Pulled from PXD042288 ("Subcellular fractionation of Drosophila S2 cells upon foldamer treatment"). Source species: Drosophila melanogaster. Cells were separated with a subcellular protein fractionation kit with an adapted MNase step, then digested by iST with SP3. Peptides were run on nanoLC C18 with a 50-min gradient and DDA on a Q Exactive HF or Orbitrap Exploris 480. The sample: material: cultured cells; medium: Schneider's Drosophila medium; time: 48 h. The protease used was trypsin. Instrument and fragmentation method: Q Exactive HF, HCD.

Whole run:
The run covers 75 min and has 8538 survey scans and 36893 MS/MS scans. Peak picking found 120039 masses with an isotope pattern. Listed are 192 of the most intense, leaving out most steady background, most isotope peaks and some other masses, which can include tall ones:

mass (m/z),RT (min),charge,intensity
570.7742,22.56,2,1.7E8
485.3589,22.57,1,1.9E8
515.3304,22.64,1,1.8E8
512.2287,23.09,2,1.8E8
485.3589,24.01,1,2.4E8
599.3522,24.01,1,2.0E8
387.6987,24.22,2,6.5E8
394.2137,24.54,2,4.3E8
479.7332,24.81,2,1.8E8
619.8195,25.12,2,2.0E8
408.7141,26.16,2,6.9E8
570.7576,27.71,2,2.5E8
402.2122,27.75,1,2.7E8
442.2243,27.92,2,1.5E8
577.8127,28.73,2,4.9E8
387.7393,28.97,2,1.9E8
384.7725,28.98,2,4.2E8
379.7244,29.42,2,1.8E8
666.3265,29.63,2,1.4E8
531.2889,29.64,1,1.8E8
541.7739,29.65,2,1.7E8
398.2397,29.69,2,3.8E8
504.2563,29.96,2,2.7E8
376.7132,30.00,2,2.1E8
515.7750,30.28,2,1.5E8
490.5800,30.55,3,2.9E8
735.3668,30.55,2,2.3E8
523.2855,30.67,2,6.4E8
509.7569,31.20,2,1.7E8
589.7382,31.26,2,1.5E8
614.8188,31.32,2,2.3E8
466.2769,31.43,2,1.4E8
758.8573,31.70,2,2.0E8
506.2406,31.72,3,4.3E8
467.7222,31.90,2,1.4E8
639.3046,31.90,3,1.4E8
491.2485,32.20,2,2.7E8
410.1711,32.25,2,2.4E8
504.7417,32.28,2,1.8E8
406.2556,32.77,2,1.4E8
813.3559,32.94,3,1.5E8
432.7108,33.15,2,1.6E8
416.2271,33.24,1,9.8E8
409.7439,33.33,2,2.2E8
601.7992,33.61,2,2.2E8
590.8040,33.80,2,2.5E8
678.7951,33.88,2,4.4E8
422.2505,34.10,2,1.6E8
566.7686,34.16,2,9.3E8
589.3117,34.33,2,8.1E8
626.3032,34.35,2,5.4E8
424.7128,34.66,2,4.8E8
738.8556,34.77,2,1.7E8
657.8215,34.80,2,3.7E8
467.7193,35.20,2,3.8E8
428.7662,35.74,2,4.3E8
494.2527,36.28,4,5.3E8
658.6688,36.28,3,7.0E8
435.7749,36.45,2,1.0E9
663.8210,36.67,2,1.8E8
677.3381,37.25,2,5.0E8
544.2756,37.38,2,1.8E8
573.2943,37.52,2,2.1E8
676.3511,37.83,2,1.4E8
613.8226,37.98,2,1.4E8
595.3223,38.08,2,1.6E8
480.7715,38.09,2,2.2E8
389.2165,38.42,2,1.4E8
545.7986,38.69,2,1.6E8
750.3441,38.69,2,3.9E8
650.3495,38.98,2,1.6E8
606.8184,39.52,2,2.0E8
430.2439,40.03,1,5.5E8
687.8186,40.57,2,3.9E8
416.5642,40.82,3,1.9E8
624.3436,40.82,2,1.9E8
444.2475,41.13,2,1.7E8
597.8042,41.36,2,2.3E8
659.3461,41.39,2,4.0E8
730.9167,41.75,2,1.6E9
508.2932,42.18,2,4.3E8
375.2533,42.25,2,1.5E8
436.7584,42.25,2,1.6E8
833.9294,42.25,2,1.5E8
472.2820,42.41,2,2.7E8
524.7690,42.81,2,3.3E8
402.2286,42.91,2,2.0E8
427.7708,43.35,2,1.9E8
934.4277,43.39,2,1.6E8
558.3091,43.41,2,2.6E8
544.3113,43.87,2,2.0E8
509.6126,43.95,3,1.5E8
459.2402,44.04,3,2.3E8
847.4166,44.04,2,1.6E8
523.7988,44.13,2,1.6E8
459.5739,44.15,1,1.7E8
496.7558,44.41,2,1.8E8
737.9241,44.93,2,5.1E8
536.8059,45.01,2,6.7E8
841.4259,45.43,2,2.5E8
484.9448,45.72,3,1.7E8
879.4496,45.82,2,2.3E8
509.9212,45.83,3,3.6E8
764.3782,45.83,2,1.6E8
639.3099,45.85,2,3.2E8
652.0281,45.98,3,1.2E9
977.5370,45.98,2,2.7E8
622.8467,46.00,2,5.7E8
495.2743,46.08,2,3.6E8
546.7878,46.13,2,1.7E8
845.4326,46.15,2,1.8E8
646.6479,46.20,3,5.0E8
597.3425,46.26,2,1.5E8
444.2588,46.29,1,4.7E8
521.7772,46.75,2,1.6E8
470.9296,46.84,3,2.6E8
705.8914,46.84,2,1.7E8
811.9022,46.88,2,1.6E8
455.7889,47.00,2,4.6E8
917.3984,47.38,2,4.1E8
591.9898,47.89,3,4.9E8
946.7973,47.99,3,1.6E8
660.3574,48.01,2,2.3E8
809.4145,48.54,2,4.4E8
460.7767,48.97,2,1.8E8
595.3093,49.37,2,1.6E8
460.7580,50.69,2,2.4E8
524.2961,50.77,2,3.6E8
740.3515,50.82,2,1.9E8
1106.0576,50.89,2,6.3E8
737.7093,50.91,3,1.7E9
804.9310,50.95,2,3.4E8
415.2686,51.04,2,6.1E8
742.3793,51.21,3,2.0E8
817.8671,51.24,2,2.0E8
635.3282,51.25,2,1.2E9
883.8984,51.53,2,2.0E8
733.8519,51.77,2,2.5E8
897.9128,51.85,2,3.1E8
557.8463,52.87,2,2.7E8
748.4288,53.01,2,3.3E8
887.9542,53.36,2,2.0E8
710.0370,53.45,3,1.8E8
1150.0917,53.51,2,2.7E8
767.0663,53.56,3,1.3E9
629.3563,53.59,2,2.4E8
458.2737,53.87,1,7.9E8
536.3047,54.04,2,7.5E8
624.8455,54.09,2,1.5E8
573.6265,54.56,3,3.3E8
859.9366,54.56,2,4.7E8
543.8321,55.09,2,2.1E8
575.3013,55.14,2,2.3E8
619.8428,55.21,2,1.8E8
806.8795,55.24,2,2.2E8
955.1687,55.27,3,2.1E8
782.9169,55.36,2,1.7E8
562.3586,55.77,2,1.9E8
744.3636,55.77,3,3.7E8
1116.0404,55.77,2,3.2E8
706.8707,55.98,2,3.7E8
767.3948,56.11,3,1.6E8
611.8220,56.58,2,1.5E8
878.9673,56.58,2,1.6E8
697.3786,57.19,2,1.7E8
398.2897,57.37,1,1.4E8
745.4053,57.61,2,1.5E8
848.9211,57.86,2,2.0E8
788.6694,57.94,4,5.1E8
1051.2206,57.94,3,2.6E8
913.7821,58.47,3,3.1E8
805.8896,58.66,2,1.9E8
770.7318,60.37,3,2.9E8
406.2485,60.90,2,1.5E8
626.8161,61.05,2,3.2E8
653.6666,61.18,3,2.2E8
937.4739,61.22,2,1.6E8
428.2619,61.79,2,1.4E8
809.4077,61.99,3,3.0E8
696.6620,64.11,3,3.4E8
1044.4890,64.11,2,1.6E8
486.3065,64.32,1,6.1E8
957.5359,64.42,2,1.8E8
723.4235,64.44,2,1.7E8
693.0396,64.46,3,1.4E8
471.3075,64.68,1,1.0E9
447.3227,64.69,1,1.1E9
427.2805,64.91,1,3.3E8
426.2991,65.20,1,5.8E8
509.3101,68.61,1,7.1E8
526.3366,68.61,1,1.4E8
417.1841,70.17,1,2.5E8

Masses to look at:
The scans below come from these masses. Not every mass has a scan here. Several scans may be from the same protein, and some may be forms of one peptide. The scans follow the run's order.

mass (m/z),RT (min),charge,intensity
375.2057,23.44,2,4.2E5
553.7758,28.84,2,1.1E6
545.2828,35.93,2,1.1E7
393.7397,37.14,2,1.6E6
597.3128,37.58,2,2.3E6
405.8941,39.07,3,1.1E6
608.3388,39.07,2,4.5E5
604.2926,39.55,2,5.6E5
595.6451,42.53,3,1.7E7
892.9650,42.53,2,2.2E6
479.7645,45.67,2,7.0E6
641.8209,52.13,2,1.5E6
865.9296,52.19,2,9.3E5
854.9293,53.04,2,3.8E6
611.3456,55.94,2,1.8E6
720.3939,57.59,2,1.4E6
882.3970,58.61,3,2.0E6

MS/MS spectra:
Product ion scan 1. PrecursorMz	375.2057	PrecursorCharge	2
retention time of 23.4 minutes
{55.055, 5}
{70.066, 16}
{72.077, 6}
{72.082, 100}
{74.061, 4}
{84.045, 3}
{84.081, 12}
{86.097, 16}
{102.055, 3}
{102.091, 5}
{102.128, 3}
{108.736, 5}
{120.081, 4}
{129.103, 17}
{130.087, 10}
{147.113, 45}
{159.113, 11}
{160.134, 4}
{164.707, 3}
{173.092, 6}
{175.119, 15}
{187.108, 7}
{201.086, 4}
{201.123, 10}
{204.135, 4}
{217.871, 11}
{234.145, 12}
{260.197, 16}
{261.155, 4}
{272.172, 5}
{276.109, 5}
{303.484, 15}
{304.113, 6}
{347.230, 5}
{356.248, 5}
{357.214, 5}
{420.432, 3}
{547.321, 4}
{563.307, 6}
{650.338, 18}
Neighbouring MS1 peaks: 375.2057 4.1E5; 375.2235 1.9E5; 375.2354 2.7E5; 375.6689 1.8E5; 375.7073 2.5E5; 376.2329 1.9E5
Top hit: VSDTLSK, near certain, 98%
From: GH26392p (Dmel\CG32278, Q9VZU0)
Annotated peaks: 72.08 -> imm. V, 147.11 -> y1, 650.34 -> y6, 129.10 -> y1-H2O, 86.10 -> imm. L/I, 234.15 -> y2, 84.08 -> imm. K-NH3, 159.11 -> a2, 130.09 -> y1-NH3, 201.12 -> int(LS), 187.11 -> b2, 304.11 -> int(SDT), 563.31 -> y5, 347.23 -> y3, 74.06 -> imm. T

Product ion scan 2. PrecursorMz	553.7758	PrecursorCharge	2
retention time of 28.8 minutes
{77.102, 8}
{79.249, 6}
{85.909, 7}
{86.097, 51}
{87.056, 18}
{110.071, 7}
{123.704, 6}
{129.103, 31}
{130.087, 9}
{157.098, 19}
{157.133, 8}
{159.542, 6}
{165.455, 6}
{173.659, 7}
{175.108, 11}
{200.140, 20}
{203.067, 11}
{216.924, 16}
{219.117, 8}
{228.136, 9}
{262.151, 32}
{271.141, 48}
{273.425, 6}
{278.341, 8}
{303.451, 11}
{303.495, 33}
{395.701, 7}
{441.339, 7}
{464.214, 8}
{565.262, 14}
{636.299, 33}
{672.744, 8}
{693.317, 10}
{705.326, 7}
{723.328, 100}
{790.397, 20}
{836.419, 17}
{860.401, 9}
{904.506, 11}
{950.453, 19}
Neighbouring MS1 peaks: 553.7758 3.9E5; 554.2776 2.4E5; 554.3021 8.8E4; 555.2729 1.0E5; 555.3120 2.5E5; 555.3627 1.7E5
Top hit: GVNLSATSDSR, near certain, 99%
From: ATP-binding cassette sub-family F member 3 (Dmel\CG9330, Q9VW13)
Annotated peaks: 723.33 -> y7, 86.10 -> imm. L/I, 271.14 -> b3, 636.30 -> y6, 262.15 -> y2, 129.10 -> a2, 200.14 -> int(NL-CO), 950.45 -> y9, 157.10 -> b2, 87.06 -> imm. N, 836.42 -> y8, 565.26 -> y5, 203.07 -> int(SD), 228.14 -> int(NL), 464.21 -> y4, 705.33 -> y7-H2O

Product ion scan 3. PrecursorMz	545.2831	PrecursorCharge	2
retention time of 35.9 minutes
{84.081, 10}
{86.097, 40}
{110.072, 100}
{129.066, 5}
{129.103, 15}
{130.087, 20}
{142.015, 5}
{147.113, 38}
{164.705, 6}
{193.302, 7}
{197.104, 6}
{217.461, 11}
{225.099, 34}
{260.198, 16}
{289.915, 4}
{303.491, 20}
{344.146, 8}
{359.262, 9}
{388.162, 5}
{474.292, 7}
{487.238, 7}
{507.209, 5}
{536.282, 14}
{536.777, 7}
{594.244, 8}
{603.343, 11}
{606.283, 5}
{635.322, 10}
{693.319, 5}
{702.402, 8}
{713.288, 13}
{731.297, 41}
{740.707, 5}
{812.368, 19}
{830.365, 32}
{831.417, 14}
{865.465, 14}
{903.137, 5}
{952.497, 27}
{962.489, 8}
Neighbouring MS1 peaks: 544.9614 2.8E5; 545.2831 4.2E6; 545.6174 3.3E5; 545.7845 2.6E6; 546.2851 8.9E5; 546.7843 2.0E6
Top hit: HSYVEDVIK, near certain, 99%
From: SUMO-activating enzyme subunit 1 (CG12276, A0ANV7)
Annotated peaks: 110.07 -> imm. H, 731.30 -> b6, 86.10 -> imm. L/I, 147.11 -> y1, 225.10 -> b2, 830.37 -> b7, 952.50 -> y8, 130.09 -> y1-NH3, 260.20 -> y2, 129.10 -> y1-H2O, 536.28 -> p-H2O(2+), 865.47 -> y7, 713.29 -> b6-H2O, 603.34 -> y5, 84.08 -> imm. K-NH3, 359.26 -> y3, 702.40 -> y6, 344.15 -> int(VED), 474.29 -> y4, 197.10 -> a2, 507.21 -> int(YVED), 388.16 -> b3

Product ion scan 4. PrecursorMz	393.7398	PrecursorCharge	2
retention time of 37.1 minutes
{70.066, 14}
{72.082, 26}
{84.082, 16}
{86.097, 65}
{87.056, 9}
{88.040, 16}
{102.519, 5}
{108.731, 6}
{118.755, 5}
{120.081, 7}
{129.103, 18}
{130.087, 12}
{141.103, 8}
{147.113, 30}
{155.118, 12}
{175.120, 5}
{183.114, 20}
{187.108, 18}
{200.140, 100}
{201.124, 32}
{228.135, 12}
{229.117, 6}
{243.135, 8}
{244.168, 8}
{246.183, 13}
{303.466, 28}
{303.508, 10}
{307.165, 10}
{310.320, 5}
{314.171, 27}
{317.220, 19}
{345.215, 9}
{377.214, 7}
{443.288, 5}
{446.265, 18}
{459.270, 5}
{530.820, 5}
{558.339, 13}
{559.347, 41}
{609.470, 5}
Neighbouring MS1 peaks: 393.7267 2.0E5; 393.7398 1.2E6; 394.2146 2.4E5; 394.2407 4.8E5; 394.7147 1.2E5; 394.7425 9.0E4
Top hit: NILEAVK, very likely, 85%
From: Ribosomal protein S6 kinase (S6k, P91656)
Annotated peaks: 200.14 -> a2, 86.10 -> imm. L/I, 559.35 -> y5, 147.11 -> y1, 314.17 -> int(LEA), 72.08 -> imm. V, 317.22 -> y3, 446.27 -> y4, 129.10 -> y1-H2O, 84.08 -> imm. K-NH3, 246.18 -> y2, 228.14 -> b2, 130.09 -> y1-NH3, 87.06 -> a1, 243.14 -> int(LE)

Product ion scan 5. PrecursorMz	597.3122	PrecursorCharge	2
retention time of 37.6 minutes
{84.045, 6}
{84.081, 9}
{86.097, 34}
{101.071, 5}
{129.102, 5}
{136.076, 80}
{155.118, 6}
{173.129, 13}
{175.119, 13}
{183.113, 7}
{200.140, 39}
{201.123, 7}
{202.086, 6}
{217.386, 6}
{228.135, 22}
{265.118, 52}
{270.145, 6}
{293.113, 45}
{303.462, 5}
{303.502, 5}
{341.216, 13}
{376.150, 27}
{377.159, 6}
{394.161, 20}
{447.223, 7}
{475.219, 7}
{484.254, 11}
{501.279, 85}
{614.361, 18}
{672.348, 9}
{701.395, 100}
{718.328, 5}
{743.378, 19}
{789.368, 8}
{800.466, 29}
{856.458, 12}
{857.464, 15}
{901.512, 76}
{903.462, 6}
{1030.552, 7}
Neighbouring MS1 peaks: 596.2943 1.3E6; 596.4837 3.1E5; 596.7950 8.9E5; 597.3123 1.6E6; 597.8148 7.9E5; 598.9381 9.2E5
Top hit: YETVSIPTQR, near certain, 99%
From: SUMO-activating enzyme subunit 1 (CG12276, A0ANV7)
Annotated peaks: 701.40 -> y6, 501.28 -> y4, 136.08 -> imm. Y, 901.51 -> y8, 265.12 -> a2, 293.11 -> b2, 86.10 -> imm. L/I, 800.47 -> y7, 376.15 -> b3-H2O, 394.16 -> b3, 614.36 -> y5, 173.13 -> int(TV-CO), 175.12 -> y1, 484.25 -> y4-NH3, 201.12 -> int(TV), 183.11 -> int(TV-H2O), 1030.55 -> y9, 475.22 -> b4-H2O, 84.05 -> imm. E-H2O, 101.07 -> imm. Q

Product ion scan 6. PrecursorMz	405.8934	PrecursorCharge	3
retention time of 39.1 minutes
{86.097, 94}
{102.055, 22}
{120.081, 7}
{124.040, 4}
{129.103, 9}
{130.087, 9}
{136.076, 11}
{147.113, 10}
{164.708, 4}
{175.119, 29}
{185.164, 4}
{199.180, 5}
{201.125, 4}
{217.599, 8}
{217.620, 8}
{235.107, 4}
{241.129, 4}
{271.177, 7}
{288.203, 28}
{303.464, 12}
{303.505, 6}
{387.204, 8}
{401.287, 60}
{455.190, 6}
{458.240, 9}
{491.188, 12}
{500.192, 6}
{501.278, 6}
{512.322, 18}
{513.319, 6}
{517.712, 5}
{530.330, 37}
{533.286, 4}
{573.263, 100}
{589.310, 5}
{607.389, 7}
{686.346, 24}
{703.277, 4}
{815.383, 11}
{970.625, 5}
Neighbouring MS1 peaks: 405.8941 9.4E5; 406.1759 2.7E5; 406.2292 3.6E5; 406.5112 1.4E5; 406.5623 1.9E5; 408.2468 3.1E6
Top hit: TREADLELLR, near certain, 99%
From: SUMO-activating enzyme subunit 1 (CG12276, A0ANV7)
Annotated peaks: 573.26 -> b5, 86.10 -> imm. L/I, 401.29 -> y3, 530.33 -> y4, 175.12 -> y1, 288.20 -> y2, 686.35 -> b6, 102.06 -> imm. E, 512.32 -> y4-H2O, 815.38 -> b7, 458.24 -> b4, 271.18 -> y2-NH3, 241.13 -> b2-NH3

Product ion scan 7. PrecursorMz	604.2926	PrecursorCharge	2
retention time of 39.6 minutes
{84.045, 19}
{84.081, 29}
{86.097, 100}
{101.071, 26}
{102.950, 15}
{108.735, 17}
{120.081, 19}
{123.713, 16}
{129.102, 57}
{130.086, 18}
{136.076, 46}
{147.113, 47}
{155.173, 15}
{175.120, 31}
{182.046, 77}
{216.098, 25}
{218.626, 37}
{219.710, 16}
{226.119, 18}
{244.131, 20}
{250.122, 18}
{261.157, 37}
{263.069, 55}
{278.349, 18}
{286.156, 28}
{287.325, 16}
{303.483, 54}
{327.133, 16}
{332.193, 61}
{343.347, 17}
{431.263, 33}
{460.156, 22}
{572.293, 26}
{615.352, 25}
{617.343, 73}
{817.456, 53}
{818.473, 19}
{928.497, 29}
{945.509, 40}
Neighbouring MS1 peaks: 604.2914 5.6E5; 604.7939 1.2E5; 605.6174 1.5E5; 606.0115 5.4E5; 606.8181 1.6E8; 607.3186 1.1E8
Top hit: DM(ox)QSIWVANK, near certain, 99%
From: ATP-binding cassette sub-family F member 3 (Dmel\CG9330, Q9VW13)
Annotated peaks: 86.10 -> imm. L/I, 617.34 -> y5, 332.19 -> y3, 129.10 -> y1-H2O, 263.07 -> b2, 817.46 -> y7, 147.11 -> y1, 945.51 -> y8, 261.16 -> y2, 431.26 -> y4, 84.08 -> imm. K-NH3, 928.50 -> y8-NH3, 286.16 -> int(WV), 572.29 -> p-CH4SO(2+), 101.07 -> imm. Q, 216.10 -> int(QS), 460.16 -> b4-H2O, 244.13 -> y2-NH3, 84.05 -> imm. Q-NH3, 130.09 -> y1-NH3, 327.13 -> b3-CH4SO

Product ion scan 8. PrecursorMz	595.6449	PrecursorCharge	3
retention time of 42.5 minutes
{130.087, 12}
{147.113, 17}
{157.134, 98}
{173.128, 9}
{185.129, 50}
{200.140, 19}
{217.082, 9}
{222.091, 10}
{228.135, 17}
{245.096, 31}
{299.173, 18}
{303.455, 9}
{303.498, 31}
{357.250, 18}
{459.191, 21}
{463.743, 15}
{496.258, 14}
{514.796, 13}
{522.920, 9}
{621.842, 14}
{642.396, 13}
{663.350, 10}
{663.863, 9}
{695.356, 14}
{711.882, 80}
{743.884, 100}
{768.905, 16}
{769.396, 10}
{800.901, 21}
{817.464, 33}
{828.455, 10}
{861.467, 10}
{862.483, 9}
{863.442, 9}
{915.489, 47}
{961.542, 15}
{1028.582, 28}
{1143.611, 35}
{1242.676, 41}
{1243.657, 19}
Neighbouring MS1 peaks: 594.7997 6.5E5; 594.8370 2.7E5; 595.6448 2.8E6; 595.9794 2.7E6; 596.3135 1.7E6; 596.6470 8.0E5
Top hit: ALNPM(ox)VDISADREPLK, near certain, 99%
From: SUMO-activating enzyme subunit 1 (CG12276, A0ANV7)
Annotated peaks: 743.88 -> y13(2+), 157.13 -> a2, 711.88 -> y13-CH4SO(2+), 185.13 -> b2, 915.49 -> y8, 1242.68 -> y11, 1143.61 -> y10, 245.10 -> int(PM(ox)), 1028.58 -> y9, 459.19 -> int(PM(ox)VD), 800.90 -> y14(2+), 200.14 -> int(LN-CO), 357.25 -> y3, 299.17 -> b3, 228.14 -> int(LN), 147.11 -> y1, 768.91 -> y14-CH4SO(2+), 695.36 -> y12(2+), 621.84 -> y11(2+), 496.26 -> y13(3+), 514.80 -> y9(2+), 642.40 -> y5, 130.09 -> y1-NH3, 828.46 -> y7

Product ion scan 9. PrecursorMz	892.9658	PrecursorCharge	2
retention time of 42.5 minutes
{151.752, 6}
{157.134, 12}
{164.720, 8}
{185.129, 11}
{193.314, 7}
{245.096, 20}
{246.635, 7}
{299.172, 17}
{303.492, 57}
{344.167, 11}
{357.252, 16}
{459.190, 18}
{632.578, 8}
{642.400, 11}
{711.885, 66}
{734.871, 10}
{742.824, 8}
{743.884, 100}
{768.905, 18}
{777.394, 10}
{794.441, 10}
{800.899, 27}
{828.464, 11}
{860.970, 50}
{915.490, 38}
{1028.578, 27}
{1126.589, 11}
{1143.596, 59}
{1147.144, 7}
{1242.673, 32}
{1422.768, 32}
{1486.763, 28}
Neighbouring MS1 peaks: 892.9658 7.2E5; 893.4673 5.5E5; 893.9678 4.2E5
The same neutral mass as scan 8, at another charge and at about the same time. Shared peaks include that scan's y5, y7, y8, y9, y10, y11, y13(2+) and y14(2+).
Top hit: ALNPM(ox)VDISADREPLK, near certain, 99%
From: SUMO-activating enzyme subunit 1 (CG12276, A0ANV7)
Annotated peaks: 743.88 -> y13(2+), 711.89 -> y13-CH4SO(2+), 1143.60 -> y10, 860.97 -> p-CH4SO(2+), 915.49 -> y8, 1422.77 -> y13-CH4SO, 1242.67 -> y11, 1486.76 -> y13, 1028.58 -> y9, 800.90 -> y14(2+), 245.10 -> int(PM(ox)), 768.91 -> y14-CH4SO(2+), 459.19 -> int(PM(ox)VD), 299.17 -> b3, 357.25 -> y3, 157.13 -> a2, 828.46 -> y7, 344.17 -> int(PM(ox)V), 1126.59 -> y10-NH3, 185.13 -> b2, 642.40 -> y5, 734.87 -> y13-H2O(2+)

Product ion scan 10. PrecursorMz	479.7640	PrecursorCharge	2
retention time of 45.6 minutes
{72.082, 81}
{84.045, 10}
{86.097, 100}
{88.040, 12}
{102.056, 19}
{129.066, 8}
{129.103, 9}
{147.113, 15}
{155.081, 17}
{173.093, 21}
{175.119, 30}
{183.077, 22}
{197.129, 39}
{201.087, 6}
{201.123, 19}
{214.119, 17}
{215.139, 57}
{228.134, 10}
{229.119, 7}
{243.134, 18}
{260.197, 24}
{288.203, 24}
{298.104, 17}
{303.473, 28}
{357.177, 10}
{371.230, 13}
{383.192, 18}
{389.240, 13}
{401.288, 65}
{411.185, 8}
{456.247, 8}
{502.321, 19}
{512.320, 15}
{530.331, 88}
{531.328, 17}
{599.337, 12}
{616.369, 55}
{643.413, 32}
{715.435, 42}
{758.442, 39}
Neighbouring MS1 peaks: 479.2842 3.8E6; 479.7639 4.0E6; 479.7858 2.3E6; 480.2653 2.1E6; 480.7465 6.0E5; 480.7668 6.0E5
Relative to scan 6, the neutral mass is about 257.14 Da lighter. Recurring here: that scan's y1, y2, y3 and y4.
Top hit: EADLELLR, near certain, 99%
From: SUMO-activating enzyme subunit 1 (CG12276, A0ANV7)
Annotated peaks: 86.10 -> imm. L/I, 530.33 -> y4, 401.29 -> y3, 758.44 -> y6, 643.41 -> y5, 175.12 -> y1, 288.20 -> y2, 183.08 -> b2-H2O, 173.09 -> a2, 102.06 -> a1, 201.12 -> int(DL-CO), 298.10 -> b3-H2O, 512.32 -> y4-H2O, 88.04 -> imm. D, 84.05 -> imm. E-H2O, 411.19 -> b4-H2O, 229.12 -> int(DL), 201.09 -> b2
Likely co-fragmented peptide: EIVNLELK, 2+, precursor 479.28. Ions: 147.11 -> y1, 243.13 -> b2, 260.20 -> y2, 389.24 -> y3, 456.25 -> b4, 502.32 -> y4, 616.37 -> y5, 715.44 -> y6

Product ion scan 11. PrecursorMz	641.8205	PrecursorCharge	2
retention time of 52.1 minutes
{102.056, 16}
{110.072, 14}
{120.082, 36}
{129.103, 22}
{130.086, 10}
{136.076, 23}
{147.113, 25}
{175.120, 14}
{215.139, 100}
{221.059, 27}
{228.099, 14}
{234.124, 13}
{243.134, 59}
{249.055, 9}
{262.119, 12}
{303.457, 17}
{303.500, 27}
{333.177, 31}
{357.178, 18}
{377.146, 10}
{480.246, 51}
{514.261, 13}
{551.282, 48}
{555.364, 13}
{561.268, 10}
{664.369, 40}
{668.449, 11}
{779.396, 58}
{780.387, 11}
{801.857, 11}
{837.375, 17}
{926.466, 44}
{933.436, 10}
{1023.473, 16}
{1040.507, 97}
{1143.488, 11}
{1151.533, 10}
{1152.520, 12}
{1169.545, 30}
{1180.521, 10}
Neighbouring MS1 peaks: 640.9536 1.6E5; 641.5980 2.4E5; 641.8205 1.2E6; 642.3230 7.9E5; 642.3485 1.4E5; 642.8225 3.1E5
Top hit: IENFDLAFGEK, near certain, 99%
From: ATP-binding cassette sub-family F member 3 (Dmel\CG9330, Q9VW13)
Annotated peaks: 215.14 -> a2, 1040.51 -> y9, 243.13 -> b2, 779.40 -> y7, 480.25 -> y4, 551.28 -> y5, 926.47 -> y8, 664.37 -> y6, 120.08 -> imm. F, 333.18 -> y3, 1169.55 -> y10, 147.11 -> y1, 129.10 -> y1-H2O, 357.18 -> b3, 1023.47 -> y9-NH3, 102.06 -> imm. E, 234.12 -> int(NF-CO), 262.12 -> int(NF), 1152.52 -> y10-NH3, 130.09 -> y1-NH3, 377.15 -> int(NFD), 1151.53 -> y10-H2O, 933.44 -> b8-NH3

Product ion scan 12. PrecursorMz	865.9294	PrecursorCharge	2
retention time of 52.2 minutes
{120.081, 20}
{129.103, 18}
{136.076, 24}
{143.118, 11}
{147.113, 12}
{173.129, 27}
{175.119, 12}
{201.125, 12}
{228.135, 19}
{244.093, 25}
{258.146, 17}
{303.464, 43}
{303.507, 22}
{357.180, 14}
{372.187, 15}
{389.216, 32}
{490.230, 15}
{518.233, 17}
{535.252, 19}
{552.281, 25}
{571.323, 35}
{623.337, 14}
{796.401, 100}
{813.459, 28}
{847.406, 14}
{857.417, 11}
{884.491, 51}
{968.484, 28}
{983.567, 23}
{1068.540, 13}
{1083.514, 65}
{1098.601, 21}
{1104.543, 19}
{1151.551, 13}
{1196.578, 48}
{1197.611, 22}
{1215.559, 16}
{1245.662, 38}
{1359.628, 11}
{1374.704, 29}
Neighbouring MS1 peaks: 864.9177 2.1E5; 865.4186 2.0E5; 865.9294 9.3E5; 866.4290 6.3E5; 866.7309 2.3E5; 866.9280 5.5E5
Top hit: SGINYIDTAPFYGQGK, very likely, 90%
From: GH17980p (Dmel\CG3397, Q9VGF1)
Annotated peaks: 796.40 -> y7, 1083.51 -> y10, 389.22 -> y4, 968.48 -> y9, 552.28 -> y5, 136.08 -> imm. Y, 120.08 -> imm. F, 228.14 -> int(IN), 535.25 -> b5, 129.10 -> y1-H2O, 518.23 -> b5-NH3, 258.15 -> b3, 372.19 -> b4, 147.11 -> y1, 857.42 -> p-NH3(2+)
Likely co-fragmented peptide: DAGLEFDVAHTSVLTR, 2+, precursor 865.94. Ions: 175.12 -> y1, 244.09 -> b3, 357.18 -> b4, 813.46 -> y7, 983.57 -> y9, 1245.66 -> y11, 1374.70 -> y12

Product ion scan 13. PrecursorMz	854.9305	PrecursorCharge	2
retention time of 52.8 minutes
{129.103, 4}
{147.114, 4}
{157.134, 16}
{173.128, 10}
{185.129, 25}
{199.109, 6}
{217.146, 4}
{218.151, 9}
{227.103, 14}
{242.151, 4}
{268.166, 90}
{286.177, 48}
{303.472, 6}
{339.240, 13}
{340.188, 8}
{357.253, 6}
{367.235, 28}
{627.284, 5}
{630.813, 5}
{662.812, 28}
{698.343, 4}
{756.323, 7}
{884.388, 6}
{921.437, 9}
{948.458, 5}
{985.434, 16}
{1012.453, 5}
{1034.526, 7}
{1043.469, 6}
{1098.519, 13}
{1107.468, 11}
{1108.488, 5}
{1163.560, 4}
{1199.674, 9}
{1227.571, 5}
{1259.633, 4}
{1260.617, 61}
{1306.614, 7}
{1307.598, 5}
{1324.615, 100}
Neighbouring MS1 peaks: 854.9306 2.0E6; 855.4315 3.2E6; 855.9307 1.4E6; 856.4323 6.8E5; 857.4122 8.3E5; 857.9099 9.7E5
Top hit: no confident match

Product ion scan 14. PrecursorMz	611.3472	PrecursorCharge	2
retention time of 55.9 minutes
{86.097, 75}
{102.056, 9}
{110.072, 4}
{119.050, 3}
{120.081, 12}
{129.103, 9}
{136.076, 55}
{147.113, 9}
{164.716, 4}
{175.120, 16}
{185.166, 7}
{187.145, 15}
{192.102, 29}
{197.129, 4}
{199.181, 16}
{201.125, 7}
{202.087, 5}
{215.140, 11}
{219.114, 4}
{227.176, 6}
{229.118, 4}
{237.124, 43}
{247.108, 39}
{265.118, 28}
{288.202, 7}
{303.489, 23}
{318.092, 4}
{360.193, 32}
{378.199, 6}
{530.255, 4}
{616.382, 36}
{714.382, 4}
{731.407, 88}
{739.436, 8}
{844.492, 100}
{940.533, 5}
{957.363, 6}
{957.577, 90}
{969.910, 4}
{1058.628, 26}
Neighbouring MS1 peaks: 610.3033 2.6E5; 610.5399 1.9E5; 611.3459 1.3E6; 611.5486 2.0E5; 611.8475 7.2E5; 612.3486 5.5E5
Top hit: YTLLDNTLLR, near certain, 99%
From: GH17980p (Dmel\CG3397, Q9VGF1)
Annotated peaks: 844.49 -> y7, 957.58 -> y8, 731.41 -> y6, 86.10 -> imm. L/I, 136.08 -> imm. Y, 237.12 -> a2, 247.11 -> b2-H2O, 616.38 -> y5, 360.19 -> b3-H2O, 265.12 -> b2, 1058.63 -> y9, 175.12 -> y1, 199.18 -> int(LL-CO), 187.15 -> int(TL-CO), 215.14 -> int(TL), 201.13 -> int(LD-CO), 288.20 -> y2, 378.20 -> b3, 227.18 -> int(LL), 714.38 -> y6-NH3, 229.12 -> int(LD), 197.13 -> int(TL-H2O)

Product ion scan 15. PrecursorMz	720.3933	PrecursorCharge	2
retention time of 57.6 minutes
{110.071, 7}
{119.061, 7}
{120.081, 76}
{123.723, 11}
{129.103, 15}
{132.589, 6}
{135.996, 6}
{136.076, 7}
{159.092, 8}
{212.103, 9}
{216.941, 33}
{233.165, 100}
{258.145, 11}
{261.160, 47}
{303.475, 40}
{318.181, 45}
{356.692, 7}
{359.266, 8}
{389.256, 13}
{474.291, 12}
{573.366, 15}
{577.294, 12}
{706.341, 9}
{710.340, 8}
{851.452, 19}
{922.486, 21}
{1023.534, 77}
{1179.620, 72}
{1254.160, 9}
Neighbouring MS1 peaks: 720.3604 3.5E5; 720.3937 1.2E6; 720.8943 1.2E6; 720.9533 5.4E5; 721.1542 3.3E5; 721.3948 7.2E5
Top hit: FIGVTAYDVDVLK, near certain, 99%
From: GH17980p (Dmel\CG3397, Q9VGF1)
Annotated peaks: 233.17 -> a2, 1023.53 -> y9, 120.08 -> imm. F, 1179.62 -> y11, 261.16 -> b2, 318.18 -> b3, 922.49 -> y8, 851.45 -> y7, 573.37 -> y5, 129.10 -> y1-H2O, 474.29 -> y4, 258.15 -> int(GVT), 359.27 -> y3, 136.08 -> imm. Y

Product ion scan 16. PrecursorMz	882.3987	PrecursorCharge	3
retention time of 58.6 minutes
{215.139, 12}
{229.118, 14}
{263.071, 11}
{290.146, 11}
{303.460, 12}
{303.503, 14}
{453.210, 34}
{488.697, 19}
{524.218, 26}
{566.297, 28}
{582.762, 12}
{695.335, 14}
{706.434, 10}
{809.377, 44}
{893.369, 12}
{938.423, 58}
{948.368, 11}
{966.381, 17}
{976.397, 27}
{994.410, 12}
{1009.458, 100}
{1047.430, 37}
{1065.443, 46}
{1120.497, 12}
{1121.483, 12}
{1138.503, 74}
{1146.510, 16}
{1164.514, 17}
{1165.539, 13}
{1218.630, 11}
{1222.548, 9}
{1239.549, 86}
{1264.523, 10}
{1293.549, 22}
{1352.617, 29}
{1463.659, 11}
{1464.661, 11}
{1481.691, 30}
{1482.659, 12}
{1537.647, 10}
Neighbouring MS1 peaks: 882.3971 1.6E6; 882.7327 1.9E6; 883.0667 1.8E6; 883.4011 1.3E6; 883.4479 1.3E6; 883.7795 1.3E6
Top hit: VVDM(ox)DTSETAVELTEAENELYDR, near certain, 99%
From: SUMO-activating enzyme subunit 1 (CG12276, A0ANV7)
Annotated peaks: 1009.46 -> y8, 1239.55 -> y10, 1138.50 -> y9, 938.42 -> y7, 1065.44 -> b10, 809.38 -> y6, 1047.43 -> b10-H2O, 453.21 -> y3, 1481.69 -> y12, 1352.62 -> y11, 566.30 -> y4, 976.40 -> b9-H2O, 1293.55 -> b12, 1164.51 -> b11, 1146.51 -> b11-H2O, 229.12 -> int(VE), 695.34 -> y5, 1120.50 -> y9-H2O, 893.37 -> b8, 994.41 -> b9, 215.14 -> int(LT), 1121.48 -> y9-NH3, 1464.66 -> y12-NH3, 1463.66 -> y12-H2O, 290.15 -> y2, 263.07 -> int(DM(ox))

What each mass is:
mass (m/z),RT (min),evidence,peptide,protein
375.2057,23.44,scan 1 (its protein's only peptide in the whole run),VSDTLSK,GH26392p (Q9VZU0) (rests on one peptide)
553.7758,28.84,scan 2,GVNLSATSDSR,ATP-binding cassette sub-family F member 3 (Q9VW13)
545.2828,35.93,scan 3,HSYVEDVIK,SUMO-activating enzyme subunit 1 (A0ANV7)
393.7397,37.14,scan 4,NILEAVK,S6k
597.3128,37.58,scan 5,YETVSIPTQR,SUMO-activating enzyme subunit 1 (A0ANV7)
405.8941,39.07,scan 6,TREADLELLR,SUMO-activating enzyme subunit 1 (A0ANV7)
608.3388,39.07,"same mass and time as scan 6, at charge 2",TREADLELLR,SUMO-activating enzyme subunit 1 (A0ANV7)
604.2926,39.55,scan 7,DM(ox)QSIWVANK,ATP-binding cassette sub-family F member 3 (Q9VW13)
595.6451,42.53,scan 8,ALNPM(ox)VDISADREPLK,SUMO-activating enzyme subunit 1 (A0ANV7)
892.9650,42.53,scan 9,ALNPM(ox)VDISADREPLK,SUMO-activating enzyme subunit 1 (A0ANV7)
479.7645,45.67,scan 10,EADLELLR,SUMO-activating enzyme subunit 1 (A0ANV7)
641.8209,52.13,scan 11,IENFDLAFGEK,ATP-binding cassette sub-family F member 3 (Q9VW13)
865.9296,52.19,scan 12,SGINYIDTAPFYGQGK,GH17980p (Q9VGF1)
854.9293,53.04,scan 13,no label,-
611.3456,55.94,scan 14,YTLLDNTLLR,GH17980p (Q9VGF1)
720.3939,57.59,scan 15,FIGVTAYDVDVLK,GH17980p (Q9VGF1)
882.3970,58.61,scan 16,VVDM(ox)DTSETAVELTEAENELYDR,SUMO-activating enzyme subunit 1 (A0ANV7)

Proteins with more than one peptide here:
- Scans 2, 7 and 11: 3 peptides of ATP-binding cassette sub-family F member 3 (Dmel\CG9330, Q9VW13). These scans cover residues 102-111, 180-190 and 511-521 of its 708 residues.
- Scans 3, 5, 6, 8, 9, 10 and 16: 6 peptides of SUMO-activating enzyme subunit 1 (CG12276, A0ANV7). These scans cover residues 2-24, 104-119, 175-183, 196-205 and 257-266 of its 337 residues.
- Scans 12, 14 and 15: 3 peptides of GH17980p (Dmel\CG3397, Q9VGF1). These scans cover residues 67-82, 175-187 and 206-215 of its 342 residues.